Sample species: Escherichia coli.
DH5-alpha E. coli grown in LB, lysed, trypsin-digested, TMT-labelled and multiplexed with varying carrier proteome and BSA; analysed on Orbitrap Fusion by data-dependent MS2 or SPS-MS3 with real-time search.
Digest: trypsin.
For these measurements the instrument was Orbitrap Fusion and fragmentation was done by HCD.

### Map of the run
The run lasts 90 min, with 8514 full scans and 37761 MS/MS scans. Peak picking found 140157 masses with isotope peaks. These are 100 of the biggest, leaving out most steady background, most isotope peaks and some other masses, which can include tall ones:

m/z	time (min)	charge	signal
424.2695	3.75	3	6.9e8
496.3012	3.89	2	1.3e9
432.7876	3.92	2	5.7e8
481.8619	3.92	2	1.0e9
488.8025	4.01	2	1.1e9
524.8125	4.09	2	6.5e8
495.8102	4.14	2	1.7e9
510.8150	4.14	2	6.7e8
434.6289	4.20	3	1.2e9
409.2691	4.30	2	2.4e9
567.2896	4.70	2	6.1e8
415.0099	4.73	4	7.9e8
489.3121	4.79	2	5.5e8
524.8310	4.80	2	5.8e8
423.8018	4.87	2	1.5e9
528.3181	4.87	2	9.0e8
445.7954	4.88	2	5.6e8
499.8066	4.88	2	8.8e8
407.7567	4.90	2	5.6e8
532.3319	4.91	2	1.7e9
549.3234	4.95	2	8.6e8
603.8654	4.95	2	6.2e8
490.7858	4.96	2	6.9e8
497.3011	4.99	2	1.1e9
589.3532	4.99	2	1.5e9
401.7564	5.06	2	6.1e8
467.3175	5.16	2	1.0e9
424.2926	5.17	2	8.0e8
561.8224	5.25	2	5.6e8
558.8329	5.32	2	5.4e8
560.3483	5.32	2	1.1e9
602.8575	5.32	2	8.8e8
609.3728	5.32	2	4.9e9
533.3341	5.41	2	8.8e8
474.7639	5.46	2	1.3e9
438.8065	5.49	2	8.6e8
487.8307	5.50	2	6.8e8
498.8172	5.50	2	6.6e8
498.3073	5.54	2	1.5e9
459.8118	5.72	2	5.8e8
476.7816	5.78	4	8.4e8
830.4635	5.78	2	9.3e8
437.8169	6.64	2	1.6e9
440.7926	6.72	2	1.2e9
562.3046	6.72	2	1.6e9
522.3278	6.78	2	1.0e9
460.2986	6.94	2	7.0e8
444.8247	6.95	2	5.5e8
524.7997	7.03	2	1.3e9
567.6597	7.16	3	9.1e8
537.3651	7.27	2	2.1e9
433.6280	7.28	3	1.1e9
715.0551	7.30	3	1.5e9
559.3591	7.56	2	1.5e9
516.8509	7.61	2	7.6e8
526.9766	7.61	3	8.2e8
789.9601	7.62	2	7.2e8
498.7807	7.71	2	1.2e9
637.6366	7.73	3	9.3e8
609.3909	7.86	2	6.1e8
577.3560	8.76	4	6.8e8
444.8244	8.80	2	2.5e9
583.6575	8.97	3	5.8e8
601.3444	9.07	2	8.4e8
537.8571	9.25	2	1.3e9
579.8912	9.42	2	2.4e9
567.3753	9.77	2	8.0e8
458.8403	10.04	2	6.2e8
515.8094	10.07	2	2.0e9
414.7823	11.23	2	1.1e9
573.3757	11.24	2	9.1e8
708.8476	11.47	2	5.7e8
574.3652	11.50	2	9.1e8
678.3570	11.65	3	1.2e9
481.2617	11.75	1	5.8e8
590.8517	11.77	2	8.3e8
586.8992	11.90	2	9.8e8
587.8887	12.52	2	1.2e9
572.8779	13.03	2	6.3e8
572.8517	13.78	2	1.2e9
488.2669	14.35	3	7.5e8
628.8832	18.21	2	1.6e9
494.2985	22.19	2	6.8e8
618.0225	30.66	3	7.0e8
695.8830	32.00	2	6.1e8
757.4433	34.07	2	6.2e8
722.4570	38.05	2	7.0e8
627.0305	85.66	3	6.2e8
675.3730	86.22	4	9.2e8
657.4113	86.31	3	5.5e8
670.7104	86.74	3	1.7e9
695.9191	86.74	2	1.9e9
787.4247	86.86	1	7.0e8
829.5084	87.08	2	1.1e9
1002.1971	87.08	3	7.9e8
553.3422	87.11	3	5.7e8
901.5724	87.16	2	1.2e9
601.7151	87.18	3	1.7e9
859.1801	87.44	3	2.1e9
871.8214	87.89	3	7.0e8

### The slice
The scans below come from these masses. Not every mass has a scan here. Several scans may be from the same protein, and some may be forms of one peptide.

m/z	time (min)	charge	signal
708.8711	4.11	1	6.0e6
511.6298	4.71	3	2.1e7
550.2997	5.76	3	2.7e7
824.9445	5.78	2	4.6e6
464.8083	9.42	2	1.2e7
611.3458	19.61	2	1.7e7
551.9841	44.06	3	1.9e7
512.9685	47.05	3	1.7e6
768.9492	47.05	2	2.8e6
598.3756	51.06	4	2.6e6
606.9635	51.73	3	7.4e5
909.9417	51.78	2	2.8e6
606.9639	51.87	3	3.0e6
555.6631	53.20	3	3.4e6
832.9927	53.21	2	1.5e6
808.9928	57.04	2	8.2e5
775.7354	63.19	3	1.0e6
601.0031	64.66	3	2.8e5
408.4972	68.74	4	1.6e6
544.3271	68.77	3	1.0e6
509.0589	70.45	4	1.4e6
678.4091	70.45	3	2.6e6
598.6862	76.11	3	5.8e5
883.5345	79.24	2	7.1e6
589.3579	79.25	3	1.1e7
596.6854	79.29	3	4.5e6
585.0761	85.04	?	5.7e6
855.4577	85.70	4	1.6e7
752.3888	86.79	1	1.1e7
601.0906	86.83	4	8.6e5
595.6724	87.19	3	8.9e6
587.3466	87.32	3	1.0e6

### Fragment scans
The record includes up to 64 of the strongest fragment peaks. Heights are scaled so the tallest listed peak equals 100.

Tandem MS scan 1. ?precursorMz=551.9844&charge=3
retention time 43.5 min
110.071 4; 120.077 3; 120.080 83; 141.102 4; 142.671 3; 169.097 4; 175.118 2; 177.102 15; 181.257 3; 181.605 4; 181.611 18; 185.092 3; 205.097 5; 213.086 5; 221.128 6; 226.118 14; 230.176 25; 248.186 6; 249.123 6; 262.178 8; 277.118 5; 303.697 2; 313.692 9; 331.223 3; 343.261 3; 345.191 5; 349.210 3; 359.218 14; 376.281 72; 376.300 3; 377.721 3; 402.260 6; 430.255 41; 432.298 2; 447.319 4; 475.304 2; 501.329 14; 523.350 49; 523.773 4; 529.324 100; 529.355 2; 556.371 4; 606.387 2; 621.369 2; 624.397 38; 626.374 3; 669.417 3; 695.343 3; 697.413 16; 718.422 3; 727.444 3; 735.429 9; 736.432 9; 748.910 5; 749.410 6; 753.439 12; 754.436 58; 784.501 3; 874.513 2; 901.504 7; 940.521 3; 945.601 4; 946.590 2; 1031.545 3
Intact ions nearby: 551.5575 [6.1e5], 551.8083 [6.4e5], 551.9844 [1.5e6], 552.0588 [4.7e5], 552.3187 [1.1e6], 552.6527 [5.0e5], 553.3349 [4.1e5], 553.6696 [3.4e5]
Peak assignments:
376.281	y1 +K[TMT6plex]
523.350	y2 +F
262.178	y2^2
624.397	y3 +T
753.439	y4 +E
359.218	b1 +[TMT6plex]-E
430.255	b2 +A
529.324	b3 +V
626.374	b4 +P
697.413	b5 +A
754.436	b6 +G
901.504	b7 +F
606.387	y3-H2O
303.697	y3-H2O^2
735.429	y4-H2O
940.521	y6-NH3
736.432	b6-H2O
331.223	a1
402.260	a2
501.329	a3
669.417	a5
120.080	Imm-F
Sequence: [TMT6plex]-EAVPAGFETFK[TMT6plex] (99%)
Source protein: Cytosol non-specific dipeptidase (pepD, P15288)

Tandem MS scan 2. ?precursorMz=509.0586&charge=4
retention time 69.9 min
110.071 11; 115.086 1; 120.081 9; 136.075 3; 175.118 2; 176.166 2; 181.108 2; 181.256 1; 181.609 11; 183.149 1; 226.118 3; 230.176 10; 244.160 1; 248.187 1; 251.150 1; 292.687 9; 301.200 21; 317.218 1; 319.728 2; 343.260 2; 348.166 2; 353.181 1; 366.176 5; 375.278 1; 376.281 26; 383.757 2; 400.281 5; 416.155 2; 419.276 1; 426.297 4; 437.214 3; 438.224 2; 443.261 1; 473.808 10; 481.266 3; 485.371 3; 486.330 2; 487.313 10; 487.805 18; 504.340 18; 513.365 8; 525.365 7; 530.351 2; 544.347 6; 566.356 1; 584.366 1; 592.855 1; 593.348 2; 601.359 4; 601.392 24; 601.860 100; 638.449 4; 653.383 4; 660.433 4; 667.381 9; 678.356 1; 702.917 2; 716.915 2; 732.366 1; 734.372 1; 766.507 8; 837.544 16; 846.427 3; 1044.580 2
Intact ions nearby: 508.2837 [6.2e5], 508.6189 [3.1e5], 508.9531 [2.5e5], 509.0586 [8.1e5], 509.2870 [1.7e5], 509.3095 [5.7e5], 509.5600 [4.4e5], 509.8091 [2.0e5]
Peak assignments:
376.281	y1 +K[TMT6plex]
504.340	y2 +Q
601.392	y3 +P
301.200	y3^2
426.297	b2 +[TMT6plex]-PV
525.365	b3 +V
638.449	b4 +L
766.507	b5 +Q
837.544	b6 +A
487.805	b7^2 +H
544.347	b8^2 +L
601.860	b9^2 +D
667.381	b10^2 +M
716.915	b11^2 +V
486.330	y2-H2O
487.313	y2-NH3
244.160	y2-NH3^2
584.366	y3-NH3
292.687	y3-NH3^2
592.855	b9-H2O^2
593.348	b9-NH3^2
226.118	internal PQ
251.150	internal HL
110.071	Imm-H
Sequence: [TMT6plex]-PVVLQAHLDMVPQK[TMT6plex] (99%)
Source protein: Cytosol non-specific dipeptidase (pepD, P15288)

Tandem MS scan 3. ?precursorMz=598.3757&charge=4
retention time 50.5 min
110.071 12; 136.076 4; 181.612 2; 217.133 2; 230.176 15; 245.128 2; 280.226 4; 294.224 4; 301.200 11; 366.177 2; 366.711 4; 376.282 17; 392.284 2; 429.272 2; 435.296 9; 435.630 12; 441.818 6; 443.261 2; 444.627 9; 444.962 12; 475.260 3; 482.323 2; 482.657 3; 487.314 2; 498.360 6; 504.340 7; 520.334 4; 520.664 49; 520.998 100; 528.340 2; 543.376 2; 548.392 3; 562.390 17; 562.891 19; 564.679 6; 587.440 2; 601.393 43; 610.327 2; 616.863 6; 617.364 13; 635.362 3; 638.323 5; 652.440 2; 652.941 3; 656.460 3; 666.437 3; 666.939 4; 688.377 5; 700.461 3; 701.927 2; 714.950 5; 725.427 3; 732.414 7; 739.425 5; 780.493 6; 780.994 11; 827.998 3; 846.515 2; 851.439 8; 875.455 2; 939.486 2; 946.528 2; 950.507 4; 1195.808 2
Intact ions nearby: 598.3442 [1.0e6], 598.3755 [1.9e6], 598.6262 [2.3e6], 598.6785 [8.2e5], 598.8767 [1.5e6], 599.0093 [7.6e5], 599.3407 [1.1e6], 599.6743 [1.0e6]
Relative to scan 2, the neutral mass is about 357.27 Da heavier. Shared peaks include scan 2's y1, y2, y3 and y3^2. Shifted by that mass, divided by the ion's charge: scan 2's b7^2 to 666.437 (b8^2 here), b9^2 to 780.493 (b10^2 here).
Peak assignments:
376.282	y1 +K[TMT6plex]
504.340	y2 +Q
601.393	y3 +P
301.200	y3^2
700.461	y4 +V
946.528	y6 +DM
587.440	b1 +[TMT6plex]-K[TMT6plex]
294.224	b1^2
392.284	b3^2 +PV
441.818	b4^2 +V
498.360	b5^2 +L
562.390	b6^2 +Q
666.437	b8^2 +AH
444.627	b8^3
482.323	b9^3 +L
780.493	b10^2 +D
520.664	b10^3
487.314	y2-NH3
110.071	Imm-H
444.962	b8^3 iso1
562.891	b6^2 iso1
666.939	b8^2 iso1
Sequence: [TMT6plex]-K[TMT6plex]PVVLQAHLDMVPQK[TMT6plex] (99%)
Source protein: Cytosol non-specific dipeptidase (pepD, P15288)

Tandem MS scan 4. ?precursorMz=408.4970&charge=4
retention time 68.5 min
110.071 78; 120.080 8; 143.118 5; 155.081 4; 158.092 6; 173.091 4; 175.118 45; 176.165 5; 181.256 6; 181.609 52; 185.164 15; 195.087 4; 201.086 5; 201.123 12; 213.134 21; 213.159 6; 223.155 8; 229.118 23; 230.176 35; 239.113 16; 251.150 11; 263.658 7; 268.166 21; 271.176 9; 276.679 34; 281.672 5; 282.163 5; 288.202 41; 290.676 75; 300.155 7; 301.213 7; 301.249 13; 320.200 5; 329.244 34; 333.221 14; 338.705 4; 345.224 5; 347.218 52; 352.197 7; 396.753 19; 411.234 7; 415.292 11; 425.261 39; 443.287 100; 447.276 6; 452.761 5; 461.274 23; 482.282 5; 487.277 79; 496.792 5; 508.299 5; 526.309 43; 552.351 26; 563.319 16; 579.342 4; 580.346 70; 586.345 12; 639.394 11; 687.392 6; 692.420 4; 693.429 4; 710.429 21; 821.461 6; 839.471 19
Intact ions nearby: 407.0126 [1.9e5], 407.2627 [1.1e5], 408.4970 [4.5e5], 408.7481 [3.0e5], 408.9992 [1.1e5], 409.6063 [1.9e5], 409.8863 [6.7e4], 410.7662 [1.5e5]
Peak assignments:
175.118	y1 +R
288.202	y2 +L
425.261	y3 +H
213.134	y3^2
526.309	y4 +T
263.658	y4^2
639.394	y5 +L
320.200	y5^2
710.429	y6 +A
839.471	y7 +E
329.244	b1 +[TMT6plex]-V
443.287	b2 +N
580.346	b3 +H
290.676	b3^2
693.429	b4 +L
347.218	b4^2
396.753	b5^2 +V
461.274	b6^2 +E
496.792	b7^2 +A
158.092	y1-NH3
271.176	y2-NH3
508.299	y4-H2O
692.420	y6-H2O
821.461	y7-H2O
411.234	y7-H2O^2
563.319	b3-NH3
281.672	b3-H2O^2
282.163	b3-NH3^2
338.705	b4-NH3^2
452.761	b6-NH3^2
301.249	a1
415.292	a2
552.351	a3
173.091	internal EA-CO
185.164	internal LV-CO
201.086	internal EA
201.123	internal VE-CO
213.159	internal LV
223.155	internal HL-CO
229.118	internal VE
239.113	internal TH
251.150	internal HL
300.155	internal VEA
352.197	internal LTH
110.071	Imm-H
Sequence: [TMT6plex]-VNHLVEALTHLR (99%)
Source protein: tRNA modification GTPase MnmE (mnmE, Q8XB41)

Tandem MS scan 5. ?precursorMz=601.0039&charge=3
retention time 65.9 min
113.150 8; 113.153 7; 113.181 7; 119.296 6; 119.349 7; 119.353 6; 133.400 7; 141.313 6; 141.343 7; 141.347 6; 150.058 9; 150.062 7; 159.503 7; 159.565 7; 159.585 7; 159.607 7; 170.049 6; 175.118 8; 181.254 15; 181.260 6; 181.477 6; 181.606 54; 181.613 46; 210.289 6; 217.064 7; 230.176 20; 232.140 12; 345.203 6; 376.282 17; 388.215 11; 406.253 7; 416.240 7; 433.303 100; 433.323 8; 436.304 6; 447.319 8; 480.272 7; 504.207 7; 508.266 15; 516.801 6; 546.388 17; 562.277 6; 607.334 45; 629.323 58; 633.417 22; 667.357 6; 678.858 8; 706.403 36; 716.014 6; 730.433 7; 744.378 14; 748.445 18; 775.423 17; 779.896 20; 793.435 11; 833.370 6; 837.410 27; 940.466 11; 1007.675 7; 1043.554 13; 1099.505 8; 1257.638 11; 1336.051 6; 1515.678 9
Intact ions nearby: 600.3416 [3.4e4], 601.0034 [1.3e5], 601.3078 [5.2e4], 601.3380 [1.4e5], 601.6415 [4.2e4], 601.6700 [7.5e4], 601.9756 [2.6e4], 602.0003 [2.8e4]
Peak assignments:
376.282	y1 +K[TMT6plex]
433.303	y2 +G
546.388	y3 +L
633.417	y4 +S
748.445	y5 +D
345.203	b1 +[TMT6plex]-D
508.266	b2 +Y
607.334	b3 +V
706.403	b4 +V
793.435	b5 +S
940.466	b6 +M[Oxidation]
730.433	y5-H2O
775.423	b5-H2O
480.272	a2
Sequence: [TMT6plex]-DYVVSM[Oxidation]LDSLGK[TMT6plex] (99%)
Source protein: Cytosol non-specific dipeptidase (pepD, P15288)

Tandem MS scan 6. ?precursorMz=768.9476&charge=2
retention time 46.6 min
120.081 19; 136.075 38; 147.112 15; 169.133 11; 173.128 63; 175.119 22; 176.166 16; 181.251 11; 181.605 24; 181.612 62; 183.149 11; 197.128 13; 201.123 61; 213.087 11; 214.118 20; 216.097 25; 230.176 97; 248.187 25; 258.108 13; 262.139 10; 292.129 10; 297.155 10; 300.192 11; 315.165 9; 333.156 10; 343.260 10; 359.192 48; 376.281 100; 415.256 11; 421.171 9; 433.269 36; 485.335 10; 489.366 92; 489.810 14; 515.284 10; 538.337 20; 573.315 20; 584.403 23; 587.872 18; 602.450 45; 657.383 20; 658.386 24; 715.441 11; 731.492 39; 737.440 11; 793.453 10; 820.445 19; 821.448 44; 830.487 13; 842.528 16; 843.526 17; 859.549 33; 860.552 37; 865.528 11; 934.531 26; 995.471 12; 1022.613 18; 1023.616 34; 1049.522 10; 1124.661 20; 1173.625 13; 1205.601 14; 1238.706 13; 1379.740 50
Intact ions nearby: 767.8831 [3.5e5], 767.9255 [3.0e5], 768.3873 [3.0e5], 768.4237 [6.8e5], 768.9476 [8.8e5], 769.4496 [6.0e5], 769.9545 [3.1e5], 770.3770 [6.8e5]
Peak assignments:
376.281	y1 +K[TMT6plex]
489.366	y2 +L
602.450	y3 +I
731.492	y4 +E
859.549	y5 +Q
1022.613	y6 +Y
201.123	b2 +SL
300.192	b3 +V
515.284	b5 +NT
842.528	y5-NH3
173.128	a2
297.155	internal VNT-H2O
315.165	internal VNT
421.171	internal YQE
136.075	Imm-Y
843.526	y5-NH3 iso1
860.552	y5 iso1
Sequence: SLVNTYQEILK[TMT6plex] (99%)
Source protein: Cytosol non-specific dipeptidase (pepD, P15288)

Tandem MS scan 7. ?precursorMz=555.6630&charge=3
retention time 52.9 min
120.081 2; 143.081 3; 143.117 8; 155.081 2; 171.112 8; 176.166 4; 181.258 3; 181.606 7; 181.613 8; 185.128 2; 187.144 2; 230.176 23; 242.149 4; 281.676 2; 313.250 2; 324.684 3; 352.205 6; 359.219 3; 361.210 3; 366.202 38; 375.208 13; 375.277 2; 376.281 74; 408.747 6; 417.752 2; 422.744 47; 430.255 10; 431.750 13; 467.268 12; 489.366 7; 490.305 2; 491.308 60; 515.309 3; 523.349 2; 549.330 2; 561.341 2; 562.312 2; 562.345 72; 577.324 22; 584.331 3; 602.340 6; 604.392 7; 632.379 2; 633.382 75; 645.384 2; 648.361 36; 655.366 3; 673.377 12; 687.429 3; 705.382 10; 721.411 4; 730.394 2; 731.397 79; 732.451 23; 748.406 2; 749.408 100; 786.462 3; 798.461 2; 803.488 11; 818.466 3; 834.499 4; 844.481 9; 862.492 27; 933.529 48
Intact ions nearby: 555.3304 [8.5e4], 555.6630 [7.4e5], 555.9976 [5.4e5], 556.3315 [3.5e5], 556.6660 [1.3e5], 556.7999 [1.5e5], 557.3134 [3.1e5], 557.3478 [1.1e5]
Peak assignments:
376.281	y1 +K[TMT6plex]
491.308	y2 +D
562.345	y3 +A
281.676	y3^2
633.382	y4 +A
732.451	y5 +V
803.488	y6 +A
359.219	b1 +[TMT6plex]-E
430.255	b2 +A
577.324	b3 +F
648.361	b4 +A
749.408	b5 +T
862.492	b6 +I
933.529	b7 +A
786.462	y6-NH3
645.384	y11-NH3^2
731.397	b5-H2O
844.481	b6-H2O
549.330	a3
721.411	a5
834.499	a6
143.081	internal AA
143.117	internal AV-CO
171.112	internal AV
120.081	Imm-F
Sequence: [TMT6plex]-EAFATIAVAADK[TMT6plex] (99%)
Source protein: Cytosol non-specific dipeptidase (pepD, P15288)

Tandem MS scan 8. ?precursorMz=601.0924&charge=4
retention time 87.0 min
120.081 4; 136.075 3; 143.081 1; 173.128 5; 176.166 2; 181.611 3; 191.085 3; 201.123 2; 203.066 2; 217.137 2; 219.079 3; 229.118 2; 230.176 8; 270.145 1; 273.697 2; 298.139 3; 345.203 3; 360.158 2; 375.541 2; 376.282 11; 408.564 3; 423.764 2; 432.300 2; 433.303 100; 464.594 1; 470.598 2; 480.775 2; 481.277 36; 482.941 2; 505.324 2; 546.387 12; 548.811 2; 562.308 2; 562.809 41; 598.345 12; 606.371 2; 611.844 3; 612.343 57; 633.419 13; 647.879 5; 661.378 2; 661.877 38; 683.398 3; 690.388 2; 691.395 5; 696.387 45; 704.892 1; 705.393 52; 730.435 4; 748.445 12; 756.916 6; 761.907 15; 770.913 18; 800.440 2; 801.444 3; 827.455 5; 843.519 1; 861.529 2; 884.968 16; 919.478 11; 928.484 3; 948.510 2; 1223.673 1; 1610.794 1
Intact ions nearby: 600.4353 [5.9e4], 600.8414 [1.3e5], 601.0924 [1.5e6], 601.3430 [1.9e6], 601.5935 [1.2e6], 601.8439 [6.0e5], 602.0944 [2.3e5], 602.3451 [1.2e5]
Relative to scan 5, the neutral mass is about 600.35 Da heavier. Recurring here: scan 5's b1, y1, y2, y3, y4 and y5.
Peak assignments:
376.282	y1 +K[TMT6plex]
433.303	y2 +G
546.387	y3 +L
273.697	y3^2
633.419	y4 +S
748.445	y5 +D
861.529	y6 +L
345.203	b1 +[TMT6plex]-D
423.764	b4^2 +SGK[TMT6plex]
481.277	b5^2 +D
562.809	b6^2 +Y
1223.673	b7 +V
612.343	b7^2
661.877	b8^2 +V
705.393	b9^2 +S
770.913	b10^2 +M
827.455	b11^2 +L
884.968	b12^2 +D
928.484	b13^2 +S
730.435	y5-H2O
843.519	y6-H2O
696.387	b9-H2O^2
761.907	b10-H2O^2
919.478	b13-H2O^2
173.128	internal SL-CO
191.085	internal SM-CO
201.123	internal SL
203.066	internal DS
219.079	internal SM
229.118	internal LD
136.075	Imm-Y
Sequence: [TMT6plex]-DSGK[TMT6plex]DYVVSMLDSLGK[TMT6plex] (99%)
Source protein: Cytosol non-specific dipeptidase (pepD, P15288)

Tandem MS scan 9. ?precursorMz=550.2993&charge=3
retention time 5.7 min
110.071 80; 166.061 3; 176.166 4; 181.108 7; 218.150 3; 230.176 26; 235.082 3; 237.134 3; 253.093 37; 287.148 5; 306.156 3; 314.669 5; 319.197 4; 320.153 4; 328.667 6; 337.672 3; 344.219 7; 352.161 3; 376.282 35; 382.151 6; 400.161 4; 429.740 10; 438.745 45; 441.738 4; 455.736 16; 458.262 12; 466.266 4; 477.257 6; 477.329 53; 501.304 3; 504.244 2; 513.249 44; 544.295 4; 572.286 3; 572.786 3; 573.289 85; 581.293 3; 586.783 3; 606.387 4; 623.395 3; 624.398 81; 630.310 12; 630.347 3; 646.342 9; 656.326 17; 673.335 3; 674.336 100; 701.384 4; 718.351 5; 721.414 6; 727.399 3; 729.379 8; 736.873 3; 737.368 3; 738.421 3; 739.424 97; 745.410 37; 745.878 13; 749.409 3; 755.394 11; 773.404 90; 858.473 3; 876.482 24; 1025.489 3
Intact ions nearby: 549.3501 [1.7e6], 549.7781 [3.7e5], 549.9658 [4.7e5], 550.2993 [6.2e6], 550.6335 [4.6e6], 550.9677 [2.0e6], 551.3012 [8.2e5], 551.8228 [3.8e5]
Peak assignments:
376.282	y1 +K[TMT6plex]
477.329	y2 +T
624.398	y3 +F
739.424	y4 +D
876.482	y5 +H
438.745	y5^2
344.219	b1 +[TMT6plex]-N
458.262	b2 +N
573.289	b3 +D
674.336	b4 +T
773.404	b5 +V
455.736	b6^2 +H
1025.489	b7 +D
513.249	b7^2
586.783	b8^2 +F
606.387	y3-H2O
721.414	y4-H2O
858.473	y5-H2O
429.740	y5-H2O^2
656.326	b4-H2O
755.394	b5-H2O
504.244	b7-H2O^2
646.342	a4
745.410	a5
544.295	parent-H2O^3
237.134	internal VH
253.093	internal HD
352.161	internal VHD
400.161	internal HDF
110.071	Imm-H
Sequence: [TMT6plex]-NNDTVHDFTK[TMT6plex] (99%)
Source protein: Cytosol non-specific dipeptidase (pepD, P15288)

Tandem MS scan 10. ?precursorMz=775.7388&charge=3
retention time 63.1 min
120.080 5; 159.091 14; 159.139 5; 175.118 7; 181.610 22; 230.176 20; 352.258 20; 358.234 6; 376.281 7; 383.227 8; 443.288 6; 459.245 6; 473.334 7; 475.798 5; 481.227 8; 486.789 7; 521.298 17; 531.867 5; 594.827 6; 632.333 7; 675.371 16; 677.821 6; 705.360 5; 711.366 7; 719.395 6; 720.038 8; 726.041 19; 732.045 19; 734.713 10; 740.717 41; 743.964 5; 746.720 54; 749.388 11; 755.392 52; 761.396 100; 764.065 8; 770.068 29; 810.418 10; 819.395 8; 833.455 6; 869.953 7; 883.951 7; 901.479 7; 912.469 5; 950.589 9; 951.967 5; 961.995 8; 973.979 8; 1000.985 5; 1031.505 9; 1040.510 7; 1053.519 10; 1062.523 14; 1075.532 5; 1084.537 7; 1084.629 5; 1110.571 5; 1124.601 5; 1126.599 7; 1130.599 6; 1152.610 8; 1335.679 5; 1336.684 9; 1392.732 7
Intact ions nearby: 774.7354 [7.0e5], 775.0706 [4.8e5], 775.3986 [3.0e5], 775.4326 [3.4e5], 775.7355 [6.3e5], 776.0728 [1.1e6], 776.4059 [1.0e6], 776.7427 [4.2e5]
Peak assignments: no assignments
Sequence: unidentified

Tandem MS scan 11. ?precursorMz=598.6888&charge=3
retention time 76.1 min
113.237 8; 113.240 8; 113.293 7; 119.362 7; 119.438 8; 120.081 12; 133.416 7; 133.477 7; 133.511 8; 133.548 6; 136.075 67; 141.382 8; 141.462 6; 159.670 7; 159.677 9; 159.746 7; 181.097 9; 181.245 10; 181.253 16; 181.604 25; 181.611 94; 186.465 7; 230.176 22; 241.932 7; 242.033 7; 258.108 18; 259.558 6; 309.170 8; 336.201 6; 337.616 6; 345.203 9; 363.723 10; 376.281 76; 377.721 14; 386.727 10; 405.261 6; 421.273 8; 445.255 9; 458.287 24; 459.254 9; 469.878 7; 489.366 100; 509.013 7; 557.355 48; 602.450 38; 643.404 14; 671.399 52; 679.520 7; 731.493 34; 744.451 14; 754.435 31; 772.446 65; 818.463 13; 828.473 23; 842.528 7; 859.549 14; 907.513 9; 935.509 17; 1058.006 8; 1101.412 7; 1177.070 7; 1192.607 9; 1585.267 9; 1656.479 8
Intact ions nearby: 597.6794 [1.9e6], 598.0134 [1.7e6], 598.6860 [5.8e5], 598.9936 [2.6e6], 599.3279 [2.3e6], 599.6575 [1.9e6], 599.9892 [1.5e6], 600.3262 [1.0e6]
Against scan 6, the neutral mass is about 257.16 Da heavier. Shared peaks include scan 6's y1, y2, y3, y4 and y5. Shifted by that mass: scan 6's b2 to 458.287, b3 to 557.355, b5 to 772.446.
Peak assignments:
376.281	y1 +K[TMT6plex]
489.366	y2 +L
602.450	y3 +I
731.493	y4 +E
859.549	y5 +Q
345.203	b1 +[TMT6plex]-S[Formyl]
458.287	b2 +L
557.355	b3 +V
671.399	b4 +N
772.446	b5 +T
935.509	b6 +Y
1192.607	b8 +QE
842.528	y5-NH3
421.273	y5-H2O^2
754.435	b5-H2O
643.404	a4
744.451	a5
907.513	a6
136.075	Imm-Y
Sequence: [TMT6plex]-S[Formyl]LVNTYQEILK[TMT6plex] (90%)
Source protein: Cytosol non-specific dipeptidase (pepD, P15288)

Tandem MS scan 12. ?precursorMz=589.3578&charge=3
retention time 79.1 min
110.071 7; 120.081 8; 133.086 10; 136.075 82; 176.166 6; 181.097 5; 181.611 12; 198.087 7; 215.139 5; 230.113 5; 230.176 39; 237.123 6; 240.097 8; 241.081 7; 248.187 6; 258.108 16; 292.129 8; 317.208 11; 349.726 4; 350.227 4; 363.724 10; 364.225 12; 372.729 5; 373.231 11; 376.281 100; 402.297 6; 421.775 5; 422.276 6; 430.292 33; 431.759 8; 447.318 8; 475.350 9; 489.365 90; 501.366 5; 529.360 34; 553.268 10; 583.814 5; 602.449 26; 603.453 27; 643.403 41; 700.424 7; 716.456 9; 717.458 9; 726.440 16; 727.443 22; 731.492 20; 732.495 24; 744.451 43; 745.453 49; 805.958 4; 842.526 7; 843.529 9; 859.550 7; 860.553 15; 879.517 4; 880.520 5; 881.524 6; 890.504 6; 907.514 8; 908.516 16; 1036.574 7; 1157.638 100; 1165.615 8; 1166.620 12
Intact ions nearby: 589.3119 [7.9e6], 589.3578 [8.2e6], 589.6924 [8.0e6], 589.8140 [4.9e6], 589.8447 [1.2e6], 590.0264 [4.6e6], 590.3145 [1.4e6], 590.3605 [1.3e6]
Against scan 6, the neutral mass is about 229.17 Da heavier. The peaks in common include that scan's y1, y2, y3, y4 and y5. Shifted by that mass: scan 6's b2 to 430.292, b3 to 529.360, b5 to 744.451.
Peak assignments:
376.281	y1 +K[TMT6plex]
489.365	y2 +L
602.449	y3 +I
731.492	y4 +E
859.550	y5 +Q
317.208	b1 +[TMT6plex]-S
430.292	b2 +L
529.360	b3 +V
643.403	b4 +N
744.451	b5 +T
907.514	b6 +Y
842.526	y5-NH3
726.440	b5-H2O
890.504	b6-NH3
402.297	a2
501.366	a3
716.456	a5
879.517	a6
136.075	Imm-Y
Sequence: [TMT6plex]-SLVNTYQEILK[TMT6plex] (99%)
Source protein: Cytosol non-specific dipeptidase (pepD, P15288)

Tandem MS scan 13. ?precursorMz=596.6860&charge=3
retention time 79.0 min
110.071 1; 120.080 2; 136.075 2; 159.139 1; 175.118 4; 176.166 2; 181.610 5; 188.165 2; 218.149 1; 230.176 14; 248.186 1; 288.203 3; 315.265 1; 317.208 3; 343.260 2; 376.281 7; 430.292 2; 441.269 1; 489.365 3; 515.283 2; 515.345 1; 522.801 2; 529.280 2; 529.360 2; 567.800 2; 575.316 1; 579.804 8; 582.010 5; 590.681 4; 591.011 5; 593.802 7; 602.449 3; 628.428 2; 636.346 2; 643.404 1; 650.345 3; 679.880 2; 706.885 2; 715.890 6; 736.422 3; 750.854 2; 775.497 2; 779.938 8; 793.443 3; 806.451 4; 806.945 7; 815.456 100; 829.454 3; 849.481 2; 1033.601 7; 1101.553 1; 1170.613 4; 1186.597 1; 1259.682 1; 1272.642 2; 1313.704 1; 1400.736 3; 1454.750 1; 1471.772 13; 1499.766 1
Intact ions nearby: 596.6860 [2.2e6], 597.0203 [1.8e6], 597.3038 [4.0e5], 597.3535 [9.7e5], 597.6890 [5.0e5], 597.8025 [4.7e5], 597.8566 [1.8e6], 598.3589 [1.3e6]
Peak assignments:
376.281	y1 +K[TMT6plex]
489.365	y2 +L
602.449	y3 +I
441.269	y5^2 +QE[Cation:Na]
522.801	y6^2 +Y
1259.682	y8 +NT
679.880	y9^2 +V
736.422	y10^2 +L
317.208	b1 +[TMT6plex]-S
430.292	b2 +L
529.360	b3 +V
643.404	b4 +N
1186.597	b8
590.681	parent-H2O^3
591.011	parent-NH3^3
136.075	Imm-Y
Sequence: [TMT6plex]-SLVNTYQEILK[TMT6plex], carrying a sodium ion in place of a proton (+21.982 Da) at an undetermined site (40%); or something unlisted (60%)
Source protein: Cytosol non-specific dipeptidase (pepD, P15288), if the peptide is right

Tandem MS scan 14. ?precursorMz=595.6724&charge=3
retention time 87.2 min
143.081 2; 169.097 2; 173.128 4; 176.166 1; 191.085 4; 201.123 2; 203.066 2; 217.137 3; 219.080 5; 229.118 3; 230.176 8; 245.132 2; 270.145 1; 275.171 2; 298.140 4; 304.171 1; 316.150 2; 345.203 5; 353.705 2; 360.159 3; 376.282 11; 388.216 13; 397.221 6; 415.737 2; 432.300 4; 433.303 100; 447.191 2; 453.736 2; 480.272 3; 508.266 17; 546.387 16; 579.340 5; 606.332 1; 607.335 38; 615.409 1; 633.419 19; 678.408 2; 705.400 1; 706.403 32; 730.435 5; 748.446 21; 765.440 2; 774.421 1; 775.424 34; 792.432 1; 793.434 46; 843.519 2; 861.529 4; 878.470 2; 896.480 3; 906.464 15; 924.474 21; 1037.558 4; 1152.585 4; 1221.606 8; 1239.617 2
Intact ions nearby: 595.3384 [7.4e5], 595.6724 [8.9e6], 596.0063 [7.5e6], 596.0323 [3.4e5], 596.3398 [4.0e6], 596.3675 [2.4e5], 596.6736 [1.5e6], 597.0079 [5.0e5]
Relative to scan 5, the neutral mass is about 15.99 Da lighter. The peaks in common include that scan's b3, b4, b5, y1, y2, y3, y4 and y5. Shifted by that mass: scan 5's b6 to 924.474.
Peak assignments:
376.282	y1 +K[TMT6plex]
433.303	y2 +G
546.387	y3 +L
633.419	y4 +S
748.446	y5 +D
861.529	y6 +L
345.203	b1 +[TMT6plex]-D
508.266	b2 +Y
607.335	b3 +V
706.403	b4 +V
793.434	b5 +S
924.474	b6 +M
1037.558	b7 +L
1152.585	b8 +D
1239.617	b9 +S
615.409	y4-H2O
730.435	y5-H2O
843.519	y6-H2O
775.424	b5-H2O
906.464	b6-H2O
1221.606	b9-H2O
480.272	a2
579.340	a3
678.408	a4
765.440	a5
896.480	a6
173.128	internal SL-CO
191.085	internal SM-CO
201.123	internal SL
203.066	internal DS
217.137	internal ML-CO
219.080	internal SM
229.118	internal LD
245.132	internal ML
298.140	internal LDS-H2O
316.150	internal LDS
360.159	internal MLD
447.191	internal SMLD
Sequence: [TMT6plex]-DYVVSMLDSLGK[TMT6plex] (99%)
Source protein: Cytosol non-specific dipeptidase (pepD, P15288)

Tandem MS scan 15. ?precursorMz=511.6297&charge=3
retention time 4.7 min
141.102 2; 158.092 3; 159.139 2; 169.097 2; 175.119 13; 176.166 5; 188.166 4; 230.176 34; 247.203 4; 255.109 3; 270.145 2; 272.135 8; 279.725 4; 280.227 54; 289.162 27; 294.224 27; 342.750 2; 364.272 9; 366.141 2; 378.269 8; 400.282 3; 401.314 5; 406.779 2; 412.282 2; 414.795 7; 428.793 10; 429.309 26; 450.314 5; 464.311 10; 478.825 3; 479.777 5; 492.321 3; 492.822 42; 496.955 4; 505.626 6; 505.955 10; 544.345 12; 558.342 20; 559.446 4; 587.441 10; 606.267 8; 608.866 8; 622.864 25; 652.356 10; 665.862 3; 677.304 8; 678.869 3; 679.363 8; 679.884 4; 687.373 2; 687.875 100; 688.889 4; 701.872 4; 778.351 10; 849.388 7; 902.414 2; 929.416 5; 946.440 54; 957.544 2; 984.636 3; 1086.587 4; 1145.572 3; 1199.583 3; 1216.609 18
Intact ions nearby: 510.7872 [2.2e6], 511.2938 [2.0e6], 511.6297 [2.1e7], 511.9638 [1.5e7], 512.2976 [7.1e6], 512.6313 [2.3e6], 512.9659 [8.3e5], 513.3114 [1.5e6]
Peak assignments:
175.119	y1 +R
289.162	y2 +N
606.267	y5 +GME
677.304	y6 +A
778.351	y7 +T
849.388	y8 +A
946.440	y9 +P
587.441	b1 +[TMT6plex]-K[TMT6plex]
294.224	b1^2
342.750	b2^2 +P
378.269	b3^2 +A
428.793	b4^2 +T
464.311	b5^2 +A
984.636	b6 +G
492.822	b6^2
558.342	b7^2 +M
622.864	b8^2 +E
679.884	b9^2 +N
158.092	y1-NH3
272.135	y2-NH3
929.416	y9-NH3
559.446	a1
505.626	parent-H2O^3
505.955	parent-NH3^3
141.102	internal PA-CO
169.097	internal PA
270.145	internal PAT
Sequence: [TMT6plex]-K[TMT6plex]PATAGMENR (99%)
Source protein: Cytosol non-specific dipeptidase (pepD, P15288)

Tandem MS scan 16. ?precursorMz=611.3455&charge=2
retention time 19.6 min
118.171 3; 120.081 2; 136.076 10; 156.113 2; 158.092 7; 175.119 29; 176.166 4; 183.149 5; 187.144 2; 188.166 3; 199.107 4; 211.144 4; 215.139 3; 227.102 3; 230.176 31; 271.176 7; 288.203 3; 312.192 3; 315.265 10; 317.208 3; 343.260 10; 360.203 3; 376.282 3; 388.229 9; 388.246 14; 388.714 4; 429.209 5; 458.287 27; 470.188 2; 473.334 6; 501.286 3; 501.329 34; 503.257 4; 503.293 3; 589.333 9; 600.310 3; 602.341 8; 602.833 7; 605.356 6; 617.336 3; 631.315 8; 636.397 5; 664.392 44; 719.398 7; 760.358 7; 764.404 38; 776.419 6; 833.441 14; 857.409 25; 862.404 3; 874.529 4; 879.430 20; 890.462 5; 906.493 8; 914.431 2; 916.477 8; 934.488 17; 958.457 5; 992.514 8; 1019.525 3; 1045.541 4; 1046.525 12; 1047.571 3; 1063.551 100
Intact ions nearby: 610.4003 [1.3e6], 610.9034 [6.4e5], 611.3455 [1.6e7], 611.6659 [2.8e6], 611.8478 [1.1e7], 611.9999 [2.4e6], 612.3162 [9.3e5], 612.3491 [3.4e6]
Peak assignments:
175.119	y1 +R
288.203	y2 +L
503.293	y5 +GGT
617.336	y6 +N
764.404	y7 +F
879.430	y8 +D
343.260	b1 +[TMT6plex]-I
458.287	b2 +D
605.356	b3 +F
719.398	b4 +N
776.419	b5 +G
833.441	b6 +G
934.488	b7 +T
1047.571	b8 +L
158.092	y1-NH3
271.176	y2-NH3
600.310	y6-NH3
862.404	y8-NH3
916.477	b7-H2O
315.265	a1
906.493	a7
602.341	parent-H2O^2
602.833	parent-NH3^2
120.081	Imm-F
Sequence: [TMT6plex]-IDFNGGTLR (99%)
Source protein: Cytosol non-specific dipeptidase (pepD, P15288)

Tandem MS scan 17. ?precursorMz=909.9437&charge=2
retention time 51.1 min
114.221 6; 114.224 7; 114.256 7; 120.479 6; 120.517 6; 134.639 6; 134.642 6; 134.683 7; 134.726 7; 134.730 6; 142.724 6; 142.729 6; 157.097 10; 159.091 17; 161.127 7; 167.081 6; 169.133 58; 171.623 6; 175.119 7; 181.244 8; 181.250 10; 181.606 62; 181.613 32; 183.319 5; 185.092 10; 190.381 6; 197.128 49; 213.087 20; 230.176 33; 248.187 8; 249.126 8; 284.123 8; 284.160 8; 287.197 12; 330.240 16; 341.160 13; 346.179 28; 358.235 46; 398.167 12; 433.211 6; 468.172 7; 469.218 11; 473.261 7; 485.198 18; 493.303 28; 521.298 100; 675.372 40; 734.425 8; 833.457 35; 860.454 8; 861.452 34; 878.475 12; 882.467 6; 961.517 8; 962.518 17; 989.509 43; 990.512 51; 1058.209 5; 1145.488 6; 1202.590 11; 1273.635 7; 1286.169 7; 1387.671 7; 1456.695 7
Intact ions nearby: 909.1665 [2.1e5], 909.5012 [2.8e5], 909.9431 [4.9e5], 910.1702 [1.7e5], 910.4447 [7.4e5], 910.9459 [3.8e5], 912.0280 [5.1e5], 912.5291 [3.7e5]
Peak assignments:
249.126	y2 +VM
346.179	y3 +P
433.211	y4 +S
287.197	b1 +[TMT6plex]-G
358.235	b2 +A
521.298	b3 +Y
675.372	b5 +PG
861.452	b6 +W
989.509	b7 +Q
1456.695	b12-NH3
330.240	a2
493.303	a3
833.457	a6
961.517	a7
284.160	internal SPV
341.160	internal PGW
398.167	internal PDAN
159.091	Imm-W
990.512	b7 iso1
Sequence: [TMT6plex]-GAYPGWQPDANSPVM (99%)
Source protein: Cytosol non-specific dipeptidase (pepD, P15288)

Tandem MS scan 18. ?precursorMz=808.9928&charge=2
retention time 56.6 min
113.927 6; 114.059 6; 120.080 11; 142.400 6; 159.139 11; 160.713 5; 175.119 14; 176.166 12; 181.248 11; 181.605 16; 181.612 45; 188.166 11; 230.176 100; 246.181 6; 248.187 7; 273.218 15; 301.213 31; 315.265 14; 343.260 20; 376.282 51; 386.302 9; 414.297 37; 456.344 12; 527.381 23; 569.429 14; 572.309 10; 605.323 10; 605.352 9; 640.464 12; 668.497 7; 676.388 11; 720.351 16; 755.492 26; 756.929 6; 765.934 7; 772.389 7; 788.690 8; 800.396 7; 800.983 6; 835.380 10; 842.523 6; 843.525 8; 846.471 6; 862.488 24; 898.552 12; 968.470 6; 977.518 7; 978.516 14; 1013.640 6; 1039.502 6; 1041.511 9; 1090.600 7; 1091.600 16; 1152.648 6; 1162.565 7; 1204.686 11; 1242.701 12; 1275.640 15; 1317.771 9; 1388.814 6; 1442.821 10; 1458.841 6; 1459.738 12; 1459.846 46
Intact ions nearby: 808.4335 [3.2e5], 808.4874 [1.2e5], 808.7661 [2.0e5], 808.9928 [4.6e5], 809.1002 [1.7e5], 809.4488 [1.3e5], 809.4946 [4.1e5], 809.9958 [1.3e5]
Peak assignments:
376.282	y1 +K[TMT6plex]
605.352	y3 +ND
676.388	y4 +A
862.488	y6 +SV
977.518	y7 +D
1090.600	y8 +L
301.213	b1 +[TMT6plex]-A
414.297	b2 +L
527.381	b3 +L
640.464	b4 +L
755.492	b5 +D
842.523	b6 +S
273.218	a1
386.302	a2
Sequence: [TMT6plex]-ALLLDSVANDK[TMT6plex] (99%)
Source protein: Cytosol non-specific dipeptidase (pepD, P15288)

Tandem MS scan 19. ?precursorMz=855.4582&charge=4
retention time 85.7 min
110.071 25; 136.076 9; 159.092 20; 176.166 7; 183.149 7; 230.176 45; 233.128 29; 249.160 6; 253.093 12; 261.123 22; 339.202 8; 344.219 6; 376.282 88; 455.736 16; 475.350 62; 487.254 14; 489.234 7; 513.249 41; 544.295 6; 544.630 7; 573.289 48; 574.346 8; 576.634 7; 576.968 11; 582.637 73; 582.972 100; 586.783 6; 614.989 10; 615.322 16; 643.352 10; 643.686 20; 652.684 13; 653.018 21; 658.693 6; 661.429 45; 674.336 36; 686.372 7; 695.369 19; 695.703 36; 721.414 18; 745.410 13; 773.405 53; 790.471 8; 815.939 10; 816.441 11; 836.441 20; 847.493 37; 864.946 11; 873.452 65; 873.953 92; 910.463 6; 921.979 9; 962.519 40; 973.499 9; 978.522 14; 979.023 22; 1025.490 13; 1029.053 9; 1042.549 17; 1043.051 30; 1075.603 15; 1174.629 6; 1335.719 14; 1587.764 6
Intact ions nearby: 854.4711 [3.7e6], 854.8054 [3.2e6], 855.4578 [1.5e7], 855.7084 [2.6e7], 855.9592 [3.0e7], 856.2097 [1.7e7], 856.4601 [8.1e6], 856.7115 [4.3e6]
Relative to scan 9, the neutral mass is about 1769.93 Da heavier. The peaks in common include scan 9's b3, b4, b5, b6^2, b7, b7^2, b8^2 and y1.
Peak assignments:
376.282	y1 +K[TMT6plex]
475.350	y2 +V
661.429	y3 +W
790.471	y4 +E
847.493	y5 +G
962.519	y6 +D
1075.603	y7 +I
1335.719	y9 +PY
344.219	b1 +[TMT6plex]-N
573.289	b3 +ND
674.336	b4 +T
773.405	b5 +V
910.463	b6 +H
455.736	b6^2
1025.490	b7 +D
513.249	b7^2
586.783	b8^2 +F
815.939	b10^2 +TK[TMT6plex]
544.295	b10^3
873.452	b11^2 +D
582.637	b11^3
921.979	b12^2 +P
614.989	b12^3
978.522	b13^2 +I
652.684	b13^3
1042.549	b14^2 +Q
695.369	b14^3
864.946	b11-NH3^2
745.410	a5
233.128	internal PY-CO
253.093	internal HD
261.123	internal PY
339.202	internal PIQ
489.234	internal PYID
574.346	internal TK[TMT6plex]D
721.414	internal DFTK[TMT6plex]
110.071	Imm-H
136.076	Imm-Y
159.092	Imm-W
544.630	b10^3 iso1
582.972	b11^3 iso1
615.322	b12^3 iso1
653.018	b13^3 iso1
695.703	b14^3 iso1
816.441	b10^2 iso1
873.953	b11^2 iso1
979.023	b13^2 iso1
1043.051	b14^2 iso1
Sequence: [TMT6plex]-NNDTVHDFTK[TMT6plex]DPIQPYIDGEWVK[TMT6plex] (99%)
Source protein: Cytosol non-specific dipeptidase (pepD, P15288)

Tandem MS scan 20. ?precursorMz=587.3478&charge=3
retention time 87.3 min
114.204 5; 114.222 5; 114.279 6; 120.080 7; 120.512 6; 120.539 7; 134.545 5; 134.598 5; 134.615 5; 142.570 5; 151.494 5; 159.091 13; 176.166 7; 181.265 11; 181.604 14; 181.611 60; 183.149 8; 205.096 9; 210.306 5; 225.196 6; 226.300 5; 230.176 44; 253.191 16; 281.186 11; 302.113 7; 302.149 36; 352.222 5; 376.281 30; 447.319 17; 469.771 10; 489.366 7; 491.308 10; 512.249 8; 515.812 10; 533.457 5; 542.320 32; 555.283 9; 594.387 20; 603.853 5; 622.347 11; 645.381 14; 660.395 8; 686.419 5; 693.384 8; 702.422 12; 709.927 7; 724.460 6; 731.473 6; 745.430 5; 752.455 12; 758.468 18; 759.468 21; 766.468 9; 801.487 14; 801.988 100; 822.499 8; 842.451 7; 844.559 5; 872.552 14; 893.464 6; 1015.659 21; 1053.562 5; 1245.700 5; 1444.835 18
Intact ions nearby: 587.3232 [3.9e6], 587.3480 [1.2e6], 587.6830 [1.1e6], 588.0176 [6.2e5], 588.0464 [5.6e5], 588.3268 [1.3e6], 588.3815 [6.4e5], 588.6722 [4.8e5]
Peak assignments:
376.281	y1 +K[TMT6plex]
447.319	y2 +A
594.387	y3 +F
822.499	y5 +DI
542.320	b3 +[TMT6plex]-SPQ
752.455	b5 +PL
1053.562	b7 +WD
622.347	b4-NH3
724.460	a5
120.080	Imm-F
159.091	Imm-W
Sequence: [TMT6plex]-SPQPLWDIFAK[TMT6plex] (99%)
Source protein: Cytosol non-specific dipeptidase (pepD, P15288)

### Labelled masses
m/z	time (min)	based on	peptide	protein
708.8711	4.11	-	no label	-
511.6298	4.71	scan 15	[TMT6plex]-K[TMT6plex]PATAGMENR	pepD
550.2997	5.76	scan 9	[TMT6plex]-NNDTVHDFTK[TMT6plex]	pepD
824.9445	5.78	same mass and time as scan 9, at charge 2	[TMT6plex]-NNDTVHDFTK[TMT6plex]	pepD
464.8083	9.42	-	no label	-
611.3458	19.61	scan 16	[TMT6plex]-IDFNGGTLR	pepD
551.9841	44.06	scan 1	[TMT6plex]-EAVPAGFETFK[TMT6plex]	pepD
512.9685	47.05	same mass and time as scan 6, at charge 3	SLVNTYQEILK[TMT6plex]	pepD
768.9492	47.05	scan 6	SLVNTYQEILK[TMT6plex]	pepD
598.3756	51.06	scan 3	[TMT6plex]-K[TMT6plex]PVVLQAHLDMVPQK[TMT6plex]	pepD
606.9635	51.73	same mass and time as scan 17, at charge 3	[TMT6plex]-GAYPGWQPDANSPVM	pepD
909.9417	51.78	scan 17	[TMT6plex]-GAYPGWQPDANSPVM	pepD
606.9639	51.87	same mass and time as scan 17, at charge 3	[TMT6plex]-GAYPGWQPDANSPVM	pepD
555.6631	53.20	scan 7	[TMT6plex]-EAFATIAVAADK[TMT6plex]	pepD
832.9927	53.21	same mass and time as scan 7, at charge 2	[TMT6plex]-EAFATIAVAADK[TMT6plex]	pepD
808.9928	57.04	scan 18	[TMT6plex]-ALLLDSVANDK[TMT6plex]	pepD
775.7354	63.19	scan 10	no label	-
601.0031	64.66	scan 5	[TMT6plex]-DYVVSM[Oxidation]LDSLGK[TMT6plex]	pepD
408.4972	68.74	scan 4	[TMT6plex]-VNHLVEALTHLR	mnmE
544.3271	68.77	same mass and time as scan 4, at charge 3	[TMT6plex]-VNHLVEALTHLR	mnmE
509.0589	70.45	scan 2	[TMT6plex]-PVVLQAHLDMVPQK[TMT6plex]	pepD
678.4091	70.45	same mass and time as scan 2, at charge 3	[TMT6plex]-PVVLQAHLDMVPQK[TMT6plex]	pepD
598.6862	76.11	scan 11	[TMT6plex]-S[Formyl]LVNTYQEILK[TMT6plex]	pepD
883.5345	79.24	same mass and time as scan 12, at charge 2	[TMT6plex]-SLVNTYQEILK[TMT6plex]	pepD
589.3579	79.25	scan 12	[TMT6plex]-SLVNTYQEILK[TMT6plex]	pepD
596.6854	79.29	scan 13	[TMT6plex]-SLVNTYQEILK[TMT6plex] with a sodium ion in place of a proton (+21.982 Da) (unlocalised) (only a guess)	pepD, if the peptide is right
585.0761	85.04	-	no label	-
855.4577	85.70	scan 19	[TMT6plex]-NNDTVHDFTK[TMT6plex]DPIQPYIDGEWVK[TMT6plex]	pepD
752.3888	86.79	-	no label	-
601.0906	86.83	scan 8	[TMT6plex]-DSGK[TMT6plex]DYVVSMLDSLGK[TMT6plex]	pepD
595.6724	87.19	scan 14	[TMT6plex]-DYVVSMLDSLGK[TMT6plex]	pepD
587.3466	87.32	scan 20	[TMT6plex]-SPQPLWDIFAK[TMT6plex]	pepD

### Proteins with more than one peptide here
- Scans 1, 2, 3, 5, 6, 7, 8, 9, 11, 12, 14, 15, 16, 17, 18, 19 and 20: 14 peptides of Cytosol non-specific dipeptidase (pepD, P15288). These scans cover residues 8-18, 59-106, 195-205, 247-255, 261-272, 278-288, 299-309, 369-384 and 394-408 of its 485 residues. Scan 13 may belong here too.